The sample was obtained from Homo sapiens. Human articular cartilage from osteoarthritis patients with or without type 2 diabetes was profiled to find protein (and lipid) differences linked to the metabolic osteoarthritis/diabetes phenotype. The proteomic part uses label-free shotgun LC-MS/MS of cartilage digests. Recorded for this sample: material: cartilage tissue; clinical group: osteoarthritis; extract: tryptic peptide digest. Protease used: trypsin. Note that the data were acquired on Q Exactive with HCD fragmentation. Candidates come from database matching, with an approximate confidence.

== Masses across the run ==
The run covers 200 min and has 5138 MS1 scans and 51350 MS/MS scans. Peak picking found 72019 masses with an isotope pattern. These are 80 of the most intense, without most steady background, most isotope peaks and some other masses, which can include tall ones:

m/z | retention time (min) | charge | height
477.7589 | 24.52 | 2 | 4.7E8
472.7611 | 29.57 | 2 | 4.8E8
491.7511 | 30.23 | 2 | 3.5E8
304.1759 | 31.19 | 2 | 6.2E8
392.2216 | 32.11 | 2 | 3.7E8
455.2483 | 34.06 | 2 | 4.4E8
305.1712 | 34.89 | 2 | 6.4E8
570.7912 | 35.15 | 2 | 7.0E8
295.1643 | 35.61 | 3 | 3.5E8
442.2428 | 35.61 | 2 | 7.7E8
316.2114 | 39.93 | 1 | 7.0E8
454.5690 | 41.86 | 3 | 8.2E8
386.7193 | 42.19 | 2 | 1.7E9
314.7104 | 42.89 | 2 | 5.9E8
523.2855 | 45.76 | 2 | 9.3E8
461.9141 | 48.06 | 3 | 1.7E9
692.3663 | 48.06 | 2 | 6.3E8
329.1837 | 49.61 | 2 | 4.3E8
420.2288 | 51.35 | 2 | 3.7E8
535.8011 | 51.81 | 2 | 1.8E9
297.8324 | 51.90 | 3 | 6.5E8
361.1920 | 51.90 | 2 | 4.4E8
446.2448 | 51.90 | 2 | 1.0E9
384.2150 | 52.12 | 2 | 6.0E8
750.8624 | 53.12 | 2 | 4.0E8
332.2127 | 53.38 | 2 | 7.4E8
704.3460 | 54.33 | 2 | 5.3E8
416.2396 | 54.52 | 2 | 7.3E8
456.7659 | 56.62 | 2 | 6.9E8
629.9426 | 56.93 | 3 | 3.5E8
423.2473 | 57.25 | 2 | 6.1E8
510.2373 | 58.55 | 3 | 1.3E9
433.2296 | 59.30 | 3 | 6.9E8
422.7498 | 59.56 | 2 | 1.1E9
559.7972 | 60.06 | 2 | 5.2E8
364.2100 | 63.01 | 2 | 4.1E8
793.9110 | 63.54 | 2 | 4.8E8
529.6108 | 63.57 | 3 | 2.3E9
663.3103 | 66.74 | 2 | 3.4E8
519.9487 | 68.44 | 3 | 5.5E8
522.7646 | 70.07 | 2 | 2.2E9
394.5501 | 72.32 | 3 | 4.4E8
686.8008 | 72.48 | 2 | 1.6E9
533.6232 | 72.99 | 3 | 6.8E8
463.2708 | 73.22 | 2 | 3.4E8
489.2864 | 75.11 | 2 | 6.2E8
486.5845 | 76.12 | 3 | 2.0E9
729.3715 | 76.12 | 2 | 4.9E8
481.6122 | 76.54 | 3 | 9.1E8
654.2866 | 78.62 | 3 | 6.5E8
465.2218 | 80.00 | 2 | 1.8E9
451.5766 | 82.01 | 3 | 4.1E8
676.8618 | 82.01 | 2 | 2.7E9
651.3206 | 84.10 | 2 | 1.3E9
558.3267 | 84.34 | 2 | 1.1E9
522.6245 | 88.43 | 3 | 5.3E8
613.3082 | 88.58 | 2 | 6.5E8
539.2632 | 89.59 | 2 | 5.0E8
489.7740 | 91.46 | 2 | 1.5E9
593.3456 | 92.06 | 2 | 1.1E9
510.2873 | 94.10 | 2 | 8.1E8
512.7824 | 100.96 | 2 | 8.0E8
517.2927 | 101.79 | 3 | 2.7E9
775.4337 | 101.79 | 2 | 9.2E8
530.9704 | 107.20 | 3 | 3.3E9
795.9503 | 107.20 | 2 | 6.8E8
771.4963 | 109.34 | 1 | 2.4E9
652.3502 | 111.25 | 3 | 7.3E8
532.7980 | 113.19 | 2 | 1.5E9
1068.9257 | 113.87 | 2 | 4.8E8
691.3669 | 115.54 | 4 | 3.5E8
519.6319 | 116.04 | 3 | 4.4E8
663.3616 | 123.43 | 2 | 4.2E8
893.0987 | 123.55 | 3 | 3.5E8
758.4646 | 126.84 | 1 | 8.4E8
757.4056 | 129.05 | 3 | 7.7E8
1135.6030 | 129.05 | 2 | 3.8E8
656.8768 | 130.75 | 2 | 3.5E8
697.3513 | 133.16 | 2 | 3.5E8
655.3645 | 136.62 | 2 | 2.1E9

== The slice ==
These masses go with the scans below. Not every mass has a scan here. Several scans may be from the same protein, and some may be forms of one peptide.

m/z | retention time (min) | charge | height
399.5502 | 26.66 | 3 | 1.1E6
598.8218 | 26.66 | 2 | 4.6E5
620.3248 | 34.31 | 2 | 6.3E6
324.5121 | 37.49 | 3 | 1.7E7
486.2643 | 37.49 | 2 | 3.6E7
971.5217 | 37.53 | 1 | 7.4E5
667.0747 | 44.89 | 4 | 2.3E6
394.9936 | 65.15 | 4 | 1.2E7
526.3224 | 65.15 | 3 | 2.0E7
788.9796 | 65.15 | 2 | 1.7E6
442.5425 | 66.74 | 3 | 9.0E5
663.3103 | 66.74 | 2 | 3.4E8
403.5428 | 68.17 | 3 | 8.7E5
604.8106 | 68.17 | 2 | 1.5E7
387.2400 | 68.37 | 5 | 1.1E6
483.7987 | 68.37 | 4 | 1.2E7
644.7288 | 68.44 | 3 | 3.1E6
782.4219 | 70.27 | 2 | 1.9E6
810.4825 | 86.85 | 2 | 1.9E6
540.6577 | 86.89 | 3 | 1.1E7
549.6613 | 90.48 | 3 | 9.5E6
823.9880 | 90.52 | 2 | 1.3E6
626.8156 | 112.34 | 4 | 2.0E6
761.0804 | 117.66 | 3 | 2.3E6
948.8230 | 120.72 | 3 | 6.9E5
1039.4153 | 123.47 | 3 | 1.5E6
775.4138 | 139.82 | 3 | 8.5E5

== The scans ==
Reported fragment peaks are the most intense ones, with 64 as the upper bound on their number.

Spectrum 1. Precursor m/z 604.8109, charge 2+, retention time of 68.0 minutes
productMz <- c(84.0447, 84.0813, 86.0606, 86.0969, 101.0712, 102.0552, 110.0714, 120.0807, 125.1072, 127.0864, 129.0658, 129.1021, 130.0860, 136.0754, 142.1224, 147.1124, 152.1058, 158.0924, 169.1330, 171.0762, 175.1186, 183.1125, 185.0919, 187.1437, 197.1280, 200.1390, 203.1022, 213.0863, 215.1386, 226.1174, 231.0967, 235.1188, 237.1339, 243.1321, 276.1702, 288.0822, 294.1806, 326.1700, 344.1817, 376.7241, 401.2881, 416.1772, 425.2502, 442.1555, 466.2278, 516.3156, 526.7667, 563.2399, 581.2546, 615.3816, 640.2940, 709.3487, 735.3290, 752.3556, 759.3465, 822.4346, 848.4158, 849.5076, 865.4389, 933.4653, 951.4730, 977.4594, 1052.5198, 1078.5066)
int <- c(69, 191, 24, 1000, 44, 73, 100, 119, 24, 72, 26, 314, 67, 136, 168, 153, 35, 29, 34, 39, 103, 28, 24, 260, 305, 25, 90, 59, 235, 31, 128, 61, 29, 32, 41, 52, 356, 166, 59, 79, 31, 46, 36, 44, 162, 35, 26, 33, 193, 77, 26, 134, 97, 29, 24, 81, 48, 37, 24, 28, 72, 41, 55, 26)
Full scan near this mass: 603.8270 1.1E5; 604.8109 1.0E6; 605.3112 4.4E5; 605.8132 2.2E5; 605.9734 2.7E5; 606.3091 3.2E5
Top candidate: ITEIK[+43.0058]DGDFK, probability 90%
Source protein: Decorin (DCN, P07585)
Explained peaks:
147.11 y1
294.18 y2
466.23 y4
581.25 y5
752.36 y6
865.44 y7
215.14 b2
344.18 b3
129.10 y1-H2O
130.09 y1-NH3
276.17 y2-H2O
563.24 y5-H2O
735.33 y6-NH3
848.42 y7-NH3
977.46 y8-NH3
1078.51 y9-NH3
197.13 b2-H2O
326.17 b3-H2O
187.14 a2
203.10 internal TE-CO
213.09 internal TE-H2O
231.10 internal TE
243.13 internal EI
288.08 internal DGD
84.04 Imm-E-H2O
84.08 Imm-K-NH3
86.10 Imm-L/I
102.06 Imm-E
120.08 Imm-F

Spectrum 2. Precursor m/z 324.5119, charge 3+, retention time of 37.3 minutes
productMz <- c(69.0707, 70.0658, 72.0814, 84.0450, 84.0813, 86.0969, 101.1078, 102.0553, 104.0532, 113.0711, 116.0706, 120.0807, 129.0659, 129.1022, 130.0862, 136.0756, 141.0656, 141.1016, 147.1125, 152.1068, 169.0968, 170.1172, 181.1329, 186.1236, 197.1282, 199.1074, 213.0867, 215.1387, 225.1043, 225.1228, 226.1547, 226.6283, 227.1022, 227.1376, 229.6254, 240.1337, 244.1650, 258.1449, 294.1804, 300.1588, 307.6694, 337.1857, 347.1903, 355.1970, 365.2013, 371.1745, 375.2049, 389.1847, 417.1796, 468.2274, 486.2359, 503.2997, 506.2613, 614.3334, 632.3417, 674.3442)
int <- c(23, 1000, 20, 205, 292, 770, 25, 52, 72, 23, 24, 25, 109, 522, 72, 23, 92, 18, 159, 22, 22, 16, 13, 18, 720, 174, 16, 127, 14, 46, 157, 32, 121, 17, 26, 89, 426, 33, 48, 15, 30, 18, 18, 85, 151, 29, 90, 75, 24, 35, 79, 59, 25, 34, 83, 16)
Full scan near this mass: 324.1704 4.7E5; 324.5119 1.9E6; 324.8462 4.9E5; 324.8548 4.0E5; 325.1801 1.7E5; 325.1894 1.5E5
Top candidate: ELPEKMPK, probability 99%
Source protein: Decorin (DCN, P07585)
Explained peaks:
147.11 y1
244.17 y2
375.20 y3
503.30 y4
632.34 y5
365.20 y6++
129.10 y1-H2O
130.09 y1-NH3
226.15 y2-H2O
227.14 y2-NH3
614.33 y5-H2O
307.67 y5-H2O++
225.12 b2-H2O
102.06 a1
215.14 a2
199.11 internal PE-CO
227.10 internal PE
240.13 internal EK-H2O
258.14 internal EK
337.19 internal PEK-H2O
355.20 internal PEK
371.17 internal EKM-H2O
389.18 internal EKM
486.24 internal PEKM
70.07 Imm-P
84.05 Imm-E-H2O
84.08 Imm-K-NH3
86.10 Imm-L/I
101.11 Imm-K
104.05 Imm-M

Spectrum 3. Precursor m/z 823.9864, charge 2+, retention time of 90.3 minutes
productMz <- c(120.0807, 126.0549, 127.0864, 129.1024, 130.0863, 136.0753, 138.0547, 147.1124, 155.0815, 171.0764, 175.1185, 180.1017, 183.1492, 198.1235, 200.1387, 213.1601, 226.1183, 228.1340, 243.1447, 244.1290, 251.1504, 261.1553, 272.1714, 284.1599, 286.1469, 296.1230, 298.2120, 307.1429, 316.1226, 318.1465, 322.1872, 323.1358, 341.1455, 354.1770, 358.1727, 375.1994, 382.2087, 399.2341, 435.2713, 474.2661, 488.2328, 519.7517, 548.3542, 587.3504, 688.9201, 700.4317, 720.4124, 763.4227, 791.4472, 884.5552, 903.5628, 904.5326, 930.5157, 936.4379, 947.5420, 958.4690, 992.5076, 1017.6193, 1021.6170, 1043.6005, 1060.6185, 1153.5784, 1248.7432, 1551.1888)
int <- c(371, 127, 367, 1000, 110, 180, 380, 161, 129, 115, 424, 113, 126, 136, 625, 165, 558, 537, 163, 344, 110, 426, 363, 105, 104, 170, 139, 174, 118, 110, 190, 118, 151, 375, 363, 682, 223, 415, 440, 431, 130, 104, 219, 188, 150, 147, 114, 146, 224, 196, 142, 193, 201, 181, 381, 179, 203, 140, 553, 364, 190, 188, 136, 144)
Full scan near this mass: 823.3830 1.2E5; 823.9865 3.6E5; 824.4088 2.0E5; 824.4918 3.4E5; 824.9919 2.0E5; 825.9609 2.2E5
Top candidate: NLK[+43.0058]NLHALILVNNK, probability 85%
Source protein: Decorin (DCN, P07585)
Explained peaks:
147.11 y1
261.16 y2
375.20 y3
474.27 y4
587.35 y5
700.43 y6
884.56 y8
1021.62 y9
1248.74 y11
228.13 b2
399.23 b3
763.42 b6
947.54 b8
1060.62 b9
129.10 y1-H2O
130.09 y1-NH3
243.14 y2-H2O
244.13 y2-NH3
358.17 y3-NH3
382.21 b3-NH3
930.52 b8-NH3
1043.60 b9-NH3
200.14 a2
213.16 internal LV
251.15 internal LH
298.21 internal ALI
322.19 internal LHA
435.27 internal LHAL

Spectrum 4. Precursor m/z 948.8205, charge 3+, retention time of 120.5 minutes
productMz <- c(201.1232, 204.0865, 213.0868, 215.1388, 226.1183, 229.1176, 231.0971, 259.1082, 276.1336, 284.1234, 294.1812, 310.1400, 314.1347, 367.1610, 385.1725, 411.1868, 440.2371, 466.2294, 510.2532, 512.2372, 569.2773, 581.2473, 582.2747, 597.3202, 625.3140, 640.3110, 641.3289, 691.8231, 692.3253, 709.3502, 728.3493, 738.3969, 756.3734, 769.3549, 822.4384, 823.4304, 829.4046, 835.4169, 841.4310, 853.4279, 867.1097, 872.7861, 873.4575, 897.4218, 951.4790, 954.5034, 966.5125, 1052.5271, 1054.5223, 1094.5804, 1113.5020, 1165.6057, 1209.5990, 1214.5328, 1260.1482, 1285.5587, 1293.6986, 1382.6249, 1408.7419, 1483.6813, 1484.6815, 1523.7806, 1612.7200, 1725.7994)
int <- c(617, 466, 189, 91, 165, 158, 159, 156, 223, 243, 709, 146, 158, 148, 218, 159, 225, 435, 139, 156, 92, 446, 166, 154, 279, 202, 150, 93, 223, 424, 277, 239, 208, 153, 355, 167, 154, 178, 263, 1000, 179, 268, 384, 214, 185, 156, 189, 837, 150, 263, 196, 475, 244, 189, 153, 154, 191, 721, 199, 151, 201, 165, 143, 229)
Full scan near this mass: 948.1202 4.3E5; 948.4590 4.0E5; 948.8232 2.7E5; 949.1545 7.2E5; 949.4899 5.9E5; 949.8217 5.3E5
Top candidate: DLPPDTTLLDLQNN[+0.9840]KITEIKDGDFK, probability 60%; else DLPPDTTLLDLQN[+0.9840]NKITEIKDGDFK, probability 25%; else DLPPDTTLLDLQ[+0.9840]NNKITEIKDGDFK, probability 10%
Source protein: Decorin (DCN, P07585)
Explained peaks (top candidate):
294.18 y2
466.23 y4
709.35 y6
822.44 y7
951.48 y8
1052.53 y9
1165.61 y10
1293.70 y11
1408.74 y12
1260.15 y22++
872.79 y23+++
229.12 b2
853.43 b8
966.51 b9
692.33 y6-NH3
873.46 y15-H2O++
1094.58 y19-H2O++
835.42 b8-H2O
201.12 a2
213.09 internal PD
215.14 internal TL
231.10 internal TE
310.14 internal PPD
314.13 internal PDT
411.19 internal PPDT
512.24 internal PPDTT
625.31 internal PPDTTL

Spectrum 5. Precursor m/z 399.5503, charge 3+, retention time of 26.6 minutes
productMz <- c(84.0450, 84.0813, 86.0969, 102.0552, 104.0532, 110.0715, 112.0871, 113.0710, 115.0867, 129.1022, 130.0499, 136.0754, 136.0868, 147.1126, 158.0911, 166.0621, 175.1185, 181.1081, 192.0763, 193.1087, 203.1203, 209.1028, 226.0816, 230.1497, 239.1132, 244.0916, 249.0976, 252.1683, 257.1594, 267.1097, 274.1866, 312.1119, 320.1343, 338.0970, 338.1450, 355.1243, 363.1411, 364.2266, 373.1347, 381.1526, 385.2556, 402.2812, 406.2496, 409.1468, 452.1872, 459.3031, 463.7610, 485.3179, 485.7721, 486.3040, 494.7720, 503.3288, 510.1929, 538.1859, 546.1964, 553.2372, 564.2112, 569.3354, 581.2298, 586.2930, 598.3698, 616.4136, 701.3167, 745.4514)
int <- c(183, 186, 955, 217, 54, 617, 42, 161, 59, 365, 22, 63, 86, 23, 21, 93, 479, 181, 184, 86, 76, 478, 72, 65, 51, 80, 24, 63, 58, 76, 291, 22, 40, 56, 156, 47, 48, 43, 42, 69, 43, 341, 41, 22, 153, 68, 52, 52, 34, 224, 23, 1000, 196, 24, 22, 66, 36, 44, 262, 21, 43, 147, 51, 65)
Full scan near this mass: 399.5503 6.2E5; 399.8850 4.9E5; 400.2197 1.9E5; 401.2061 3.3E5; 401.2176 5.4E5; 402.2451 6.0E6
Top candidate: AHENEITKVR, probability 99%
Source protein: Decorin (DCN, P07585)
Explained peaks:
175.12 y1
274.19 y2
402.28 y3
503.33 y4
252.17 y4++
616.41 y5
745.45 y6
494.77 y8++
209.10 b2
338.15 b3
452.19 b4
581.23 b5
158.09 y1-NH3
257.16 y2-NH3
385.26 y3-NH3
485.32 y4-H2O
486.30 y4-NH3
364.23 y6-H2O++
485.77 y8-H2O++
320.13 b3-H2O
181.11 a2
553.24 a5
226.08 internal EN-H2O
230.15 internal TK
239.11 internal HE-CO
244.09 internal EN
249.10 internal HE-H2O
267.11 internal HE
355.12 internal ENE-H2O
363.14 internal HEN-H2O
373.13 internal ENE
381.15 internal HEN
510.19 internal HENE
84.05 Imm-E-H2O
84.08 Imm-K-NH3
86.10 Imm-L/I
102.06 Imm-E
110.07 Imm-H
112.09 Imm-R-NH3

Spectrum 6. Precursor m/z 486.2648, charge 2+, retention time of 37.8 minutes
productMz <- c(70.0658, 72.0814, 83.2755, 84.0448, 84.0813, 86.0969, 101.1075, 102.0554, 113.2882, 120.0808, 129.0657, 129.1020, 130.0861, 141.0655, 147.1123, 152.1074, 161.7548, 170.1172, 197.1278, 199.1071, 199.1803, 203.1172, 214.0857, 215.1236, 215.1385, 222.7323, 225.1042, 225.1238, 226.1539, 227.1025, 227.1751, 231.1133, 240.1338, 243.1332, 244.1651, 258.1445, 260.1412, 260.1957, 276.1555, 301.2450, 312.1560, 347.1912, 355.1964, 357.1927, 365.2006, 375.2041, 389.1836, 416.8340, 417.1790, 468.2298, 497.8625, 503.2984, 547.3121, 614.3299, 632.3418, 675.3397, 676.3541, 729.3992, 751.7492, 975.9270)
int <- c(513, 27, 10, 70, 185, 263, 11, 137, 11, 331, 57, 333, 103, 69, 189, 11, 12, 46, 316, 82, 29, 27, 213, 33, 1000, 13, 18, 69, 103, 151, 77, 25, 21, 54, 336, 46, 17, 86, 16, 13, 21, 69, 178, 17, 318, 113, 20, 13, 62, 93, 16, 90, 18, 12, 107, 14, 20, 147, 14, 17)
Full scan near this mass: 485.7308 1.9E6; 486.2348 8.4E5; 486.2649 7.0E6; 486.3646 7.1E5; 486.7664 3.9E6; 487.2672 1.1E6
The same neutral mass as scan 2, in a different charge state and at about the same time. The peaks in common include that scan's y1, y2, y3, y4, y5 and y6++.
Top candidate: ELPEKMPK, probability 99%
Source protein: Decorin (DCN, P07585)
Explained peaks:
147.11 y1
244.17 y2
375.20 y3
503.30 y4
632.34 y5
729.40 y6
365.20 y6++
243.13 b2
129.10 y1-H2O
130.09 y1-NH3
226.15 y2-H2O
357.19 y3-H2O
614.33 y5-H2O
225.12 b2-H2O
102.06 a1
215.14 a2
199.11 internal PE-CO
227.10 internal PE
240.13 internal EK-H2O
258.14 internal EK
260.14 internal KM
355.20 internal PEK
389.18 internal EKM
70.07 Imm-P
84.04 Imm-E-H2O
84.08 Imm-K-NH3
86.10 Imm-L/I
101.11 Imm-K

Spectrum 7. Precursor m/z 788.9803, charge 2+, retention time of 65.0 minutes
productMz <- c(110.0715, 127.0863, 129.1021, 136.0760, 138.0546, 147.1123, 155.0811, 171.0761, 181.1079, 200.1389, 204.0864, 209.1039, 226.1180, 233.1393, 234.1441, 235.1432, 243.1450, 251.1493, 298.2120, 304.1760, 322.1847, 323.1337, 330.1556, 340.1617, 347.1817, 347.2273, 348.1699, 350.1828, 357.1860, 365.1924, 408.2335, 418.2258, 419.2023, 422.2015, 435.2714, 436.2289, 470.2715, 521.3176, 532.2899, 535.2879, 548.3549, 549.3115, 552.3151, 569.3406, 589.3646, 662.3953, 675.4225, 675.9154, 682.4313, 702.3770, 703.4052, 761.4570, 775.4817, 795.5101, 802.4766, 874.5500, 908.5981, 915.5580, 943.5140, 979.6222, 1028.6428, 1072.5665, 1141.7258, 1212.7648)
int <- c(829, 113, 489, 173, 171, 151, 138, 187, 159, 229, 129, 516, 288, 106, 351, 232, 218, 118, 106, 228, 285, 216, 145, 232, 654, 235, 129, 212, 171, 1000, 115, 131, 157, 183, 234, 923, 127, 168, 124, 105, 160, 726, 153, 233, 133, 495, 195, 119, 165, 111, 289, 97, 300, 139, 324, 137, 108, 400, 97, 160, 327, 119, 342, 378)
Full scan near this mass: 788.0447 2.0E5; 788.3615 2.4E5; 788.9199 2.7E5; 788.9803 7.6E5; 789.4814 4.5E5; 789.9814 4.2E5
Top candidate: NLHALILVNNKISK, probability 99%
Source protein: Decorin (DCN, P07585)
Explained peaks:
147.11 y1
234.14 y2
347.23 y3
589.36 y5
703.41 y6
802.48 y7
915.56 y8
1028.64 y9
1141.73 y10
1212.76 y11
365.19 b3
436.23 b4
549.31 b5
662.40 b6
775.48 b7
874.55 b8
129.10 y1-H2O
347.18 b3-H2O
419.20 b4-NH3
532.29 b5-NH3
200.14 a2
408.23 a4
521.32 a5
181.11 internal HA-CO
209.10 internal HA
243.15 internal NK
251.15 internal LH
298.21 internal ALI
322.18 internal LHA
357.19 internal NNK
435.27 internal LHAL
470.27 internal NNKI
110.07 Imm-H

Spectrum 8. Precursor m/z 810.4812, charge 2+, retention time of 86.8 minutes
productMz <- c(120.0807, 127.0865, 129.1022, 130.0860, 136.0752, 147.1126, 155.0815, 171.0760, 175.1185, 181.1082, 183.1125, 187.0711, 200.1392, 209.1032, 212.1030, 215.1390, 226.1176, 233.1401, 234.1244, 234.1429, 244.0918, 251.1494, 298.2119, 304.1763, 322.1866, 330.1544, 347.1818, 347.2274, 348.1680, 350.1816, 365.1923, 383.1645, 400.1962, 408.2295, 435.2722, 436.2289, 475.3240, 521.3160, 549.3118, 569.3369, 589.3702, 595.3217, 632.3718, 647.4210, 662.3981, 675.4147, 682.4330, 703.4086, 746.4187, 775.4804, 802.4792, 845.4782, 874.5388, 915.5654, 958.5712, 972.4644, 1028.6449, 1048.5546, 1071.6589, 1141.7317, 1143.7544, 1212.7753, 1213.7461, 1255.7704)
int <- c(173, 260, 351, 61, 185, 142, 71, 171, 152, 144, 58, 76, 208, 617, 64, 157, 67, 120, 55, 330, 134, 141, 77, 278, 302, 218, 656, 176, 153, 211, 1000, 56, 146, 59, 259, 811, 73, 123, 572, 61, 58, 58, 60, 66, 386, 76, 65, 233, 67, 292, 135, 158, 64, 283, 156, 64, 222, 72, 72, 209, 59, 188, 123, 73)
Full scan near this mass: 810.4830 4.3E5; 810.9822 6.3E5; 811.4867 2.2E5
Compared with scan 7, this peptide measures about 43.00 Da heavier. Shared peaks include that scan's b4, b5, b6, b7, b8, y1, y2 and y3. Shifted by that mass: that scan's y5 to 632.37, y6 to 746.42, y7 to 845.48, y8 to 958.57, y9 to 1071.66.
Top candidate: NLHALILVNNK[+43.0058]ISK, probability 85%
Source protein: Decorin (DCN, P07585)
Explained peaks:
147.11 y1
234.14 y2
347.23 y3
632.37 y5
746.42 y6
845.48 y7
958.57 y8
1071.66 y9
1255.77 y11
365.19 b3
436.23 b4
549.31 b5
662.40 b6
775.48 b7
874.54 b8
129.10 y1-H2O
130.09 y1-NH3
347.18 b3-H2O
348.17 b3-NH3
200.14 a2
521.32 a5
181.11 internal HA-CO
209.10 internal HA
251.15 internal LH
298.21 internal ALI
322.19 internal LHA
400.20 internal NNK[+43.0058]
435.27 internal LHAL

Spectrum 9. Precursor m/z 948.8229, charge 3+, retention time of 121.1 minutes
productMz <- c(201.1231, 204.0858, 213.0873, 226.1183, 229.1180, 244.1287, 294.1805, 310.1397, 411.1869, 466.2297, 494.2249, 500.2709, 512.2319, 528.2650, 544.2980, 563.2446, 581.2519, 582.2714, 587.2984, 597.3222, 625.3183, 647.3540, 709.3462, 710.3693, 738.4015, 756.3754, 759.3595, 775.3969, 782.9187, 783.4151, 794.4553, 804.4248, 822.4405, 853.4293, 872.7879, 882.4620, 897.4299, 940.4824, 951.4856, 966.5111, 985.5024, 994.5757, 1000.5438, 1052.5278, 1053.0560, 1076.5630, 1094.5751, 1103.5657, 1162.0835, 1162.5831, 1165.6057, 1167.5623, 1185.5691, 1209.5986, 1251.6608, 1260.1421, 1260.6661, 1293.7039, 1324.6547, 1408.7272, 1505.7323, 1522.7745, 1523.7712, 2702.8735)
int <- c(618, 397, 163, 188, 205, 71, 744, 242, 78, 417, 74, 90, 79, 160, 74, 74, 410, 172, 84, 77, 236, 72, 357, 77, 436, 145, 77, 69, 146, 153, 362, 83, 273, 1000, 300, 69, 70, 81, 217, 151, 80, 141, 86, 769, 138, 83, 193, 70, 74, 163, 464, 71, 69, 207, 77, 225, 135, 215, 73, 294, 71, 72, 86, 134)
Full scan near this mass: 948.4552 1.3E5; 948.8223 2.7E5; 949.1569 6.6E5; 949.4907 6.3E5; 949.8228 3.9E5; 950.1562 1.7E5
Against scan 1, the neutral mass is about 1635.84 Da heavier. The peaks in common include scan 1's y2, y4 and y5.
Top candidate: DLPPDTTLLDLQNN[+0.9840]KITEIKDGDFK, probability 95%; else DLPPDTTLLDLQN[+0.9840]NKITEIKDGDFK, probability 5%
Source protein: Decorin (DCN, P07585)
Explained peaks (top candidate):
294.18 y2
466.23 y4
581.25 y5
709.35 y6
822.44 y7
951.49 y8
1052.53 y9
1165.61 y10
1293.70 y11
647.35 y11++
1408.73 y12
1522.77 y13
882.46 y15++
1053.06 y18++
1260.14 y22++
872.79 y23+++
229.12 b2
853.43 b8
966.51 b9
563.24 y5-H2O
804.42 y7-H2O
1505.73 y13-NH3
1094.58 y19-H2O++
201.12 a2
213.09 internal PD
244.13 internal N[+0.9840]K
310.14 internal PPD
411.19 internal PPDT
512.23 internal PPDTT
528.27 internal PDTTL
625.32 internal PPDTTL
1523.77 y13 isotope

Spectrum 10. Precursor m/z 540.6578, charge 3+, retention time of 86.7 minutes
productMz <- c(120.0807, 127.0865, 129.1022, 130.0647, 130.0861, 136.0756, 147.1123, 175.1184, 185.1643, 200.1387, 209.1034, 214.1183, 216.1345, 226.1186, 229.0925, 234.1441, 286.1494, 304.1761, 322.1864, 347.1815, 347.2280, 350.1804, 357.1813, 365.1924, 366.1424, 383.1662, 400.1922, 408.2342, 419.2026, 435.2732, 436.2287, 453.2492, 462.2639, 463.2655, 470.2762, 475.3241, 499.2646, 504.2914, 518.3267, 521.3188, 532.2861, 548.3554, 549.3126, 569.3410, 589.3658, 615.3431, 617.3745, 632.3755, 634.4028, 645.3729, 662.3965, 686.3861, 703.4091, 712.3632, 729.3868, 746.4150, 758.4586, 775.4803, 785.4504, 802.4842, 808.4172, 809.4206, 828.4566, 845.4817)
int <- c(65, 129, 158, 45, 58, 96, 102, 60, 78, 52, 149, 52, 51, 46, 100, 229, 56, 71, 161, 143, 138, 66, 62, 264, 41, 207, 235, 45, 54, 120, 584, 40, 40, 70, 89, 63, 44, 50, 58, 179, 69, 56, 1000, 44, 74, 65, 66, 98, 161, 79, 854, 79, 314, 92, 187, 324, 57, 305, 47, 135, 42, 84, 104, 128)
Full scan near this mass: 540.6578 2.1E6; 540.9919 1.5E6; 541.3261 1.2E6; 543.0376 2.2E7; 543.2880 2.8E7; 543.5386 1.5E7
The same neutral mass as scan 8, in a different charge state and at about the same time. Shared peaks include that scan's b6, b7, y1, y2, y3, y5, y6 and y7.
Top candidate: NLHALILVNNK[+43.0058]ISK, probability 90%
Source protein: Decorin (DCN, P07585)
Explained peaks:
147.11 y1
234.14 y2
347.23 y3
518.33 y4
632.38 y5
746.42 y6
845.48 y7
365.19 b3
436.23 b4
549.31 b5
662.40 b6
775.48 b7
129.10 y1-H2O
130.09 y1-NH3
216.13 y2-H2O
615.34 y5-NH3
729.39 y6-NH3
828.46 y7-NH3
347.18 b3-H2O
419.20 b4-NH3
532.29 b5-NH3
645.37 b6-NH3
758.46 b7-NH3
200.14 a2
408.23 a4
521.32 a5
634.40 a6
209.10 internal HA
214.12 internal VN
229.09 internal NN
286.15 internal NK[+43.0058]
322.19 internal LHA
400.19 internal NNK[+43.0058]
435.27 internal LHAL
499.26 internal VNNK[+43.0058]

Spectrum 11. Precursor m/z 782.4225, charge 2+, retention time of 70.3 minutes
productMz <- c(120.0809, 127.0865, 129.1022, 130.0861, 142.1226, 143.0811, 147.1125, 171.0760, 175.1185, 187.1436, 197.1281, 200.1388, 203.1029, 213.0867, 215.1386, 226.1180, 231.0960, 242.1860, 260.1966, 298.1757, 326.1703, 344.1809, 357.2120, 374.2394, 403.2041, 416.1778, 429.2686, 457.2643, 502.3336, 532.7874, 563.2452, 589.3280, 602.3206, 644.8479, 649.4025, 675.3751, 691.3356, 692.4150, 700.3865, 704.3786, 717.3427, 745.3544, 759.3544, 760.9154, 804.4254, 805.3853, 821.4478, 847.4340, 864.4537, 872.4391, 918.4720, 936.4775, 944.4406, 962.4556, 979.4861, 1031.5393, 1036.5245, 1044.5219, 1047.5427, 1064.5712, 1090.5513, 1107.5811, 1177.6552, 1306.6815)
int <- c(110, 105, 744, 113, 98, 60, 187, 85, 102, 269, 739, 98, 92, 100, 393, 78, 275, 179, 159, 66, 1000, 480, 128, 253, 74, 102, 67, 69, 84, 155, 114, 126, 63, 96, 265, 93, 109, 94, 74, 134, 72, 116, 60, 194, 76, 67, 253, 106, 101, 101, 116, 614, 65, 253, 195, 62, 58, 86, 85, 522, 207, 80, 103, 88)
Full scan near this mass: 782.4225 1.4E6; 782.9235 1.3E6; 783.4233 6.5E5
Against scan 1, the neutral mass is about 355.22 Da heavier. Shared peaks include that scan's b2, b3 and y1. Shifted by that mass: scan 1's y2 to 649.40 (y5 here), y4 to 821.45 (y7 here), y5 to 936.48 (y8 here), y6 to 1107.58 (y9 here).
Top candidate: ITEIK[+43.0058]DGDFKNLK, probability 80%
Source protein: Decorin (DCN, P07585), if the peptide is right
Explained peaks:
147.11 y1
260.20 y2
374.24 y3
502.33 y4
649.40 y5
821.45 y7
936.48 y8
1107.58 y9
215.14 b2
344.18 b3
457.26 b4
129.10 y1-H2O
130.09 y1-NH3
242.19 y2-H2O
357.21 y3-NH3
804.43 y7-NH3
918.47 y8-H2O
1090.55 y9-NH3
602.32 y10-NH3++
197.13 b2-H2O
326.17 b3-H2O
187.14 a2
429.27 a4
203.10 internal TE-CO
213.09 internal TE-H2O
231.10 internal TE
120.08 Imm-F

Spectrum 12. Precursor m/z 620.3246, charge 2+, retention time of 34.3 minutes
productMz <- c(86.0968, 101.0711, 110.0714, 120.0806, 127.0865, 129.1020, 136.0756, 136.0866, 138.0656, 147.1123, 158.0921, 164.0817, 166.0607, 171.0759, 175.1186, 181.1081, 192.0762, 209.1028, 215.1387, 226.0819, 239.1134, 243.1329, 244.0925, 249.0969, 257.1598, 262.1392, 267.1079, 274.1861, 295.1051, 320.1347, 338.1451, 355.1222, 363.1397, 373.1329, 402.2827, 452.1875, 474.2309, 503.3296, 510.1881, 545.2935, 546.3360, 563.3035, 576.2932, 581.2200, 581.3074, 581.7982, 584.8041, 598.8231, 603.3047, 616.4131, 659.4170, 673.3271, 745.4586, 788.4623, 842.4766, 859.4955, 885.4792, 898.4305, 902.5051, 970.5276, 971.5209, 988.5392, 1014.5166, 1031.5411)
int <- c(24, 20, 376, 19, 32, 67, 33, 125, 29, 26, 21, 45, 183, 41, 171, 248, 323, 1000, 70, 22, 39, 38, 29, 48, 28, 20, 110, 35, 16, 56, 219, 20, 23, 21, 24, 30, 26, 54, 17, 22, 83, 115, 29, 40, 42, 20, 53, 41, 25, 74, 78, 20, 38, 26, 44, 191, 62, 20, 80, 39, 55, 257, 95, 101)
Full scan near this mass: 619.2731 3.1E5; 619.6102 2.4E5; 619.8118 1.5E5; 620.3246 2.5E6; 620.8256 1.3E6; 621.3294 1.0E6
Against scan 5, this peptide measures about 43.01 Da heavier. The peaks in common include scan 5's b2, b3, b4, y1 and y2. Shifted by that mass: that scan's y4 to 546.34, y5 to 659.42, y6 to 788.46.
Top candidate: AHENEITK[+43.0058]VR, probability 65%
Source protein: Decorin (DCN, P07585), if the peptide is right
Explained peaks:
175.12 y1
274.19 y2
546.34 y4
659.42 y5
788.46 y6
902.51 y7
1031.54 y8
584.80 y9++
209.10 b2
338.15 b3
452.19 b4
158.09 y1-NH3
257.16 y2-NH3
885.48 y7-NH3
1014.52 y8-NH3
576.29 y9-NH3++
320.13 b3-H2O
181.11 a2
215.14 internal IT
226.08 internal EN-H2O
239.11 internal HE-CO
243.13 internal EI
244.09 internal EN
249.10 internal HE-H2O
267.11 internal HE
355.12 internal ENE-H2O
373.13 internal ENE
86.10 Imm-L/I
110.07 Imm-H

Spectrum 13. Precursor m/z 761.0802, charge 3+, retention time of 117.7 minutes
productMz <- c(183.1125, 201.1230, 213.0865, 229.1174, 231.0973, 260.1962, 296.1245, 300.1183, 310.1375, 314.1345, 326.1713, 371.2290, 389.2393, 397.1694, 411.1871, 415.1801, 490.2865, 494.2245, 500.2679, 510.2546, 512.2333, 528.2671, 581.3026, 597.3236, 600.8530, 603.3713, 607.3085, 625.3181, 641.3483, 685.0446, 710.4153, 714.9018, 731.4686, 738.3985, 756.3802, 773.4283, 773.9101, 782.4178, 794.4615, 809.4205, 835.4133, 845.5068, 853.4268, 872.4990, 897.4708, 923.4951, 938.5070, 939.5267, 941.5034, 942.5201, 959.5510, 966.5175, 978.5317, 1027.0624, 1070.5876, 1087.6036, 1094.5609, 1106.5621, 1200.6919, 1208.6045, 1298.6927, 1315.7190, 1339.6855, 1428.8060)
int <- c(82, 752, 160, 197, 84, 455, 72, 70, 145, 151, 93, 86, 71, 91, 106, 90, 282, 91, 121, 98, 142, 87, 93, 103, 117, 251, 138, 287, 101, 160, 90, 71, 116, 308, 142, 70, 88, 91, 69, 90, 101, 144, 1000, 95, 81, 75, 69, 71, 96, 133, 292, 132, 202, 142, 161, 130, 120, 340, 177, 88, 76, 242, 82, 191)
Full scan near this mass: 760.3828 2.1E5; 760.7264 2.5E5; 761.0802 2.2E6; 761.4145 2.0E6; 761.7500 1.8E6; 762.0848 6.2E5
Compared with scan 9, this peptide measures about 563.23 Da lighter. The peaks in common include that scan's b2, b8 and b9. Moved by the same mass, divided by the ion's charge: scan 9's y12 to 845.51 (y7 here), y13 to 959.55 (y8 here), y15++ to 600.85 (y10++ here), y22++ to 978.53 (y17++ here), y23+++ to 685.04 (y18+++ here).
Top candidate: DLPPDTTLLDLQNNKITEIK, probability 99%
Source protein: Decorin (DCN, P07585)
Explained peaks:
260.20 y2
389.24 y3
490.29 y4
603.37 y5
731.47 y6
845.51 y7
959.55 y8
1087.60 y9
1200.69 y10
600.85 y10++
1315.72 y11
1428.81 y12
714.90 y12++
872.50 y15++
978.53 y17++
1027.06 y18++
685.04 y18+++
229.12 b2
326.17 b3
853.43 b8
966.52 b9
371.23 y3-H2O
942.52 y8-NH3
1070.59 y9-NH3
1298.69 y11-NH3
835.41 b8-H2O
201.12 a2
213.09 internal PD
231.10 internal TE
296.12 internal PDT-H2O
310.14 internal PPD
314.13 internal PDT
411.19 internal PPDT
415.18 internal PDTT
512.23 internal PPDTT
528.27 internal PDTTL
625.32 internal PPDTTL
641.35 internal PDTTLL

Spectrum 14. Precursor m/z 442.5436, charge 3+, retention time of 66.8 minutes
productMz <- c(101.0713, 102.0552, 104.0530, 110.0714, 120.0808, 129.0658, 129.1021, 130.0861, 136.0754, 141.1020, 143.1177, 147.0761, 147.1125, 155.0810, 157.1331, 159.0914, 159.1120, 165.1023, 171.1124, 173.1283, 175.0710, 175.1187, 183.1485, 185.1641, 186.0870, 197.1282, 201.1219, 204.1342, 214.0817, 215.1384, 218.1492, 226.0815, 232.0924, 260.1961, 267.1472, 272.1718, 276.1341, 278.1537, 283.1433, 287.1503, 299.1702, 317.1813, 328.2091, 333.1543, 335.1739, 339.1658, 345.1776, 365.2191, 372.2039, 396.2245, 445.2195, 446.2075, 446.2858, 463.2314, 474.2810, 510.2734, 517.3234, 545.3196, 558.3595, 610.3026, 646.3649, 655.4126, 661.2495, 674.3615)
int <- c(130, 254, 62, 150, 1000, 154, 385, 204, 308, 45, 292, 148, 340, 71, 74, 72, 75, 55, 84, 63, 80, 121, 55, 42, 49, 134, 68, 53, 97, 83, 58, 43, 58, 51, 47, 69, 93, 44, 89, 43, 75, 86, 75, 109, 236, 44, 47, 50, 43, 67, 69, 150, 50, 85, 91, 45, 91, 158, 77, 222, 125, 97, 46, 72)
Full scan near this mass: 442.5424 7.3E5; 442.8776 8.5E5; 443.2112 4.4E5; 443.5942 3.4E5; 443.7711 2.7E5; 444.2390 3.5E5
Top candidate: SSGIENGAFQGMK, probability 99%
Source protein: Decorin (DCN, P07585)
Explained peaks:
147.11 y1
278.15 y2
335.17 y3
463.23 y4
610.30 y5
175.07 b2
232.09 b3
345.18 b4
129.10 y1-H2O
130.09 y1-NH3
445.22 y4-H2O
446.21 y4-NH3
214.08 b3-H2O
147.08 a2
317.18 a4
276.13 internal GAF
333.15 internal FQG
101.07 Imm-Q
102.06 Imm-E
104.05 Imm-M
120.08 Imm-F

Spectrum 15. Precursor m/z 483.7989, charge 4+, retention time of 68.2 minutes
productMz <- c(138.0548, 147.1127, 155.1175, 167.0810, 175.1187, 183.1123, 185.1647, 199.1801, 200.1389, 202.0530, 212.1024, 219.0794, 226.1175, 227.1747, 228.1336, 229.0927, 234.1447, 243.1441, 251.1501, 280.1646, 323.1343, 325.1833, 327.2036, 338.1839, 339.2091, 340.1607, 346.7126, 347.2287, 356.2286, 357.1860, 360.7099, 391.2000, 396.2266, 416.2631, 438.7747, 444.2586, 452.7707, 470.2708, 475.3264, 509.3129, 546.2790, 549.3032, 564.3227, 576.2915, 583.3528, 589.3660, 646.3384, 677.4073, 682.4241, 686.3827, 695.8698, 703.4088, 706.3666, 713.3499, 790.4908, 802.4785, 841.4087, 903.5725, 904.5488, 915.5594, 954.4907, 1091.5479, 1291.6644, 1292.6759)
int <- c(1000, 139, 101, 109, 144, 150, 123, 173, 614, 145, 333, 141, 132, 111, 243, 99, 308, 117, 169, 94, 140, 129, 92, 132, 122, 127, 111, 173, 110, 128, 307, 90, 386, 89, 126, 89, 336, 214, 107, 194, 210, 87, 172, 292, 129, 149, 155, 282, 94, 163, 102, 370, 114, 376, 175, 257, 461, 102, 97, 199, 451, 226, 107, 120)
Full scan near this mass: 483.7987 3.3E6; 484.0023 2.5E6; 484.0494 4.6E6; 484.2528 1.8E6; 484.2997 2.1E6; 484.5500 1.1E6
Relative to scan 7, the neutral mass is about 355.22 Da heavier. Shared peaks include that scan's y1, y2, y3, y5, y6, y7 and y8.
Top candidate: NLKNLHALILVNNKISK, probability 99%
Source protein: Decorin (DCN, P07585)
Explained peaks:
147.11 y1
234.14 y2
347.23 y3
475.33 y4
589.37 y5
703.41 y6
802.48 y7
915.56 y8
228.13 b2
356.23 b3
470.27 b4
583.35 b5
360.71 b6++
396.23 b7++
452.77 b8++
509.31 b9++
686.38 y6-NH3
444.26 b8-NH3++
200.14 a2
327.20 internal LVN
357.19 internal NNK
Probably mixed in: AM[+15.9949]PNLVSLHLQHC[+57.0215]QIR, charge 4, m/z 484.00; its peaks: y1 175.12, b2 219.08, y3 416.26, y4 576.29, y5 713.35, y6 841.41, y7 954.49, y8 1091.55, y10 1291.66

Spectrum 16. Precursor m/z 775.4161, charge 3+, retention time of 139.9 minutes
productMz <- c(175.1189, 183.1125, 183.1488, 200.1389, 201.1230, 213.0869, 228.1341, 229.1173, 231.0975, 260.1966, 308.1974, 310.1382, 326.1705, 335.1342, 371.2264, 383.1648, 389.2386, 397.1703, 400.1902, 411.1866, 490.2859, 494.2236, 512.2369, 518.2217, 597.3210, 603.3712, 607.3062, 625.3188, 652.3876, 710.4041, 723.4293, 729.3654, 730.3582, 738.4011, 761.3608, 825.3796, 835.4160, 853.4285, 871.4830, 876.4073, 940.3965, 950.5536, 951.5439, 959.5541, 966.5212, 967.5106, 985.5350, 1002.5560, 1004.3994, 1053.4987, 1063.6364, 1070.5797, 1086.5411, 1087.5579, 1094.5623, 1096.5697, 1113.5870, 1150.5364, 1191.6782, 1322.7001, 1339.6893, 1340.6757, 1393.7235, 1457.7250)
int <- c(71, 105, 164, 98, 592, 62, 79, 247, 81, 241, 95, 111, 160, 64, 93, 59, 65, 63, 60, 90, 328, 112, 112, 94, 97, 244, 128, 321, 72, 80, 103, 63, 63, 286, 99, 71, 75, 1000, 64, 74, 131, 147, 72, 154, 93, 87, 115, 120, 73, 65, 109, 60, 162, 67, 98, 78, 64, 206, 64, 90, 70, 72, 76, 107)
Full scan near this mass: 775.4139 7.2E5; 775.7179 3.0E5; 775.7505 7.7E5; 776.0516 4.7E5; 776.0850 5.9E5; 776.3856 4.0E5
Top candidate: DLPPDTTLLDLQNNK[+43.0058]ITEIK, probability 40%
Source protein: Decorin (DCN, P07585), if the peptide is right
Explained peaks:
260.20 y2
389.24 y3
490.29 y4
603.37 y5
1002.56 y8
229.12 b2
326.17 b3
853.43 b8
966.52 b9
371.23 y3-H2O
871.48 y7-NH3
985.54 y8-NH3
1113.59 y9-NH3
835.42 b8-H2O
201.12 a2
213.09 internal PD
231.10 internal TE
308.20 internal LPP
310.14 internal PPD
400.19 internal NNK[+43.0058]
411.19 internal PPDT
512.24 internal PPDTT
625.32 internal PPDTTL

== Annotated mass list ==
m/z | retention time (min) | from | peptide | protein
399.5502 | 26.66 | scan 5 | AHENEITKVR | DCN
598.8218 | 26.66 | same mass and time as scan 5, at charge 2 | AHENEITKVR | DCN
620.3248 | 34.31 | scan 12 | AHENEITK[+43.0058]VR (uncertain) | DCN, if the peptide is right
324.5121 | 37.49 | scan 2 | ELPEKMPK | DCN
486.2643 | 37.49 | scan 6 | ELPEKMPK | DCN
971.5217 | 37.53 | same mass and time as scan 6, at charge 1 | ELPEKMPK | DCN
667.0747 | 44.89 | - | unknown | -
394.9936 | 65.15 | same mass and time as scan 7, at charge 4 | NLHALILVNNKISK | DCN
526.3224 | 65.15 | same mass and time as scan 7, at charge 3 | NLHALILVNNKISK | DCN
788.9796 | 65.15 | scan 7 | NLHALILVNNKISK | DCN
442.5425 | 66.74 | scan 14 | SSGIENGAFQGMK | DCN
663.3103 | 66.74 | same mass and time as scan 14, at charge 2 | SSGIENGAFQGMK | DCN
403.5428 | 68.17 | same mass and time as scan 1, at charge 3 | ITEIK[+43.0058]DGDFK | DCN
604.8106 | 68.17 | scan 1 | ITEIK[+43.0058]DGDFK | DCN
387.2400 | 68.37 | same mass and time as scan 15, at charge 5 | NLKNLHALILVNNKISK | DCN
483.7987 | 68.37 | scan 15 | NLKNLHALILVNNKISK | DCN
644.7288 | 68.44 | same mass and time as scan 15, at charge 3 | NLKNLHALILVNNKISK | DCN
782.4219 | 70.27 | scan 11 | ITEIK[+43.0058]DGDFKNLK (uncertain) | DCN, if the peptide is right
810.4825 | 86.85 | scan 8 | NLHALILVNNK[+43.0058]ISK | DCN
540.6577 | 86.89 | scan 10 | NLHALILVNNK[+43.0058]ISK | DCN
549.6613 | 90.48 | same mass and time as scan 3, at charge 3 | NLK[+43.0058]NLHALILVNNK | DCN
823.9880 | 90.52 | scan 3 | NLK[+43.0058]NLHALILVNNK | DCN
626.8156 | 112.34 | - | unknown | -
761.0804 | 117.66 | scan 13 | DLPPDTTLLDLQNNKITEIK | DCN
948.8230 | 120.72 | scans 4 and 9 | DLPPDTTLLDLQNN[+0.9840]KITEIKDGDFK (site uncertain) | DCN
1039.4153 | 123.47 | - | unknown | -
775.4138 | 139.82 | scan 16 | DLPPDTTLLDLQNNK[+43.0058]ITEIK (only a guess) | DCN, if the peptide is right

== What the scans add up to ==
- Scans 1, 2, 3, 4, 5, 6, 7, 8, 9, 10, 13, 14 and 15: 9 peptides of Decorin (DCN, P07585). These scans cover residues 78-119, 143-150, 157-166 and 188-200 of its 359 residues. Scans 11, 12 and 16 may belong here too.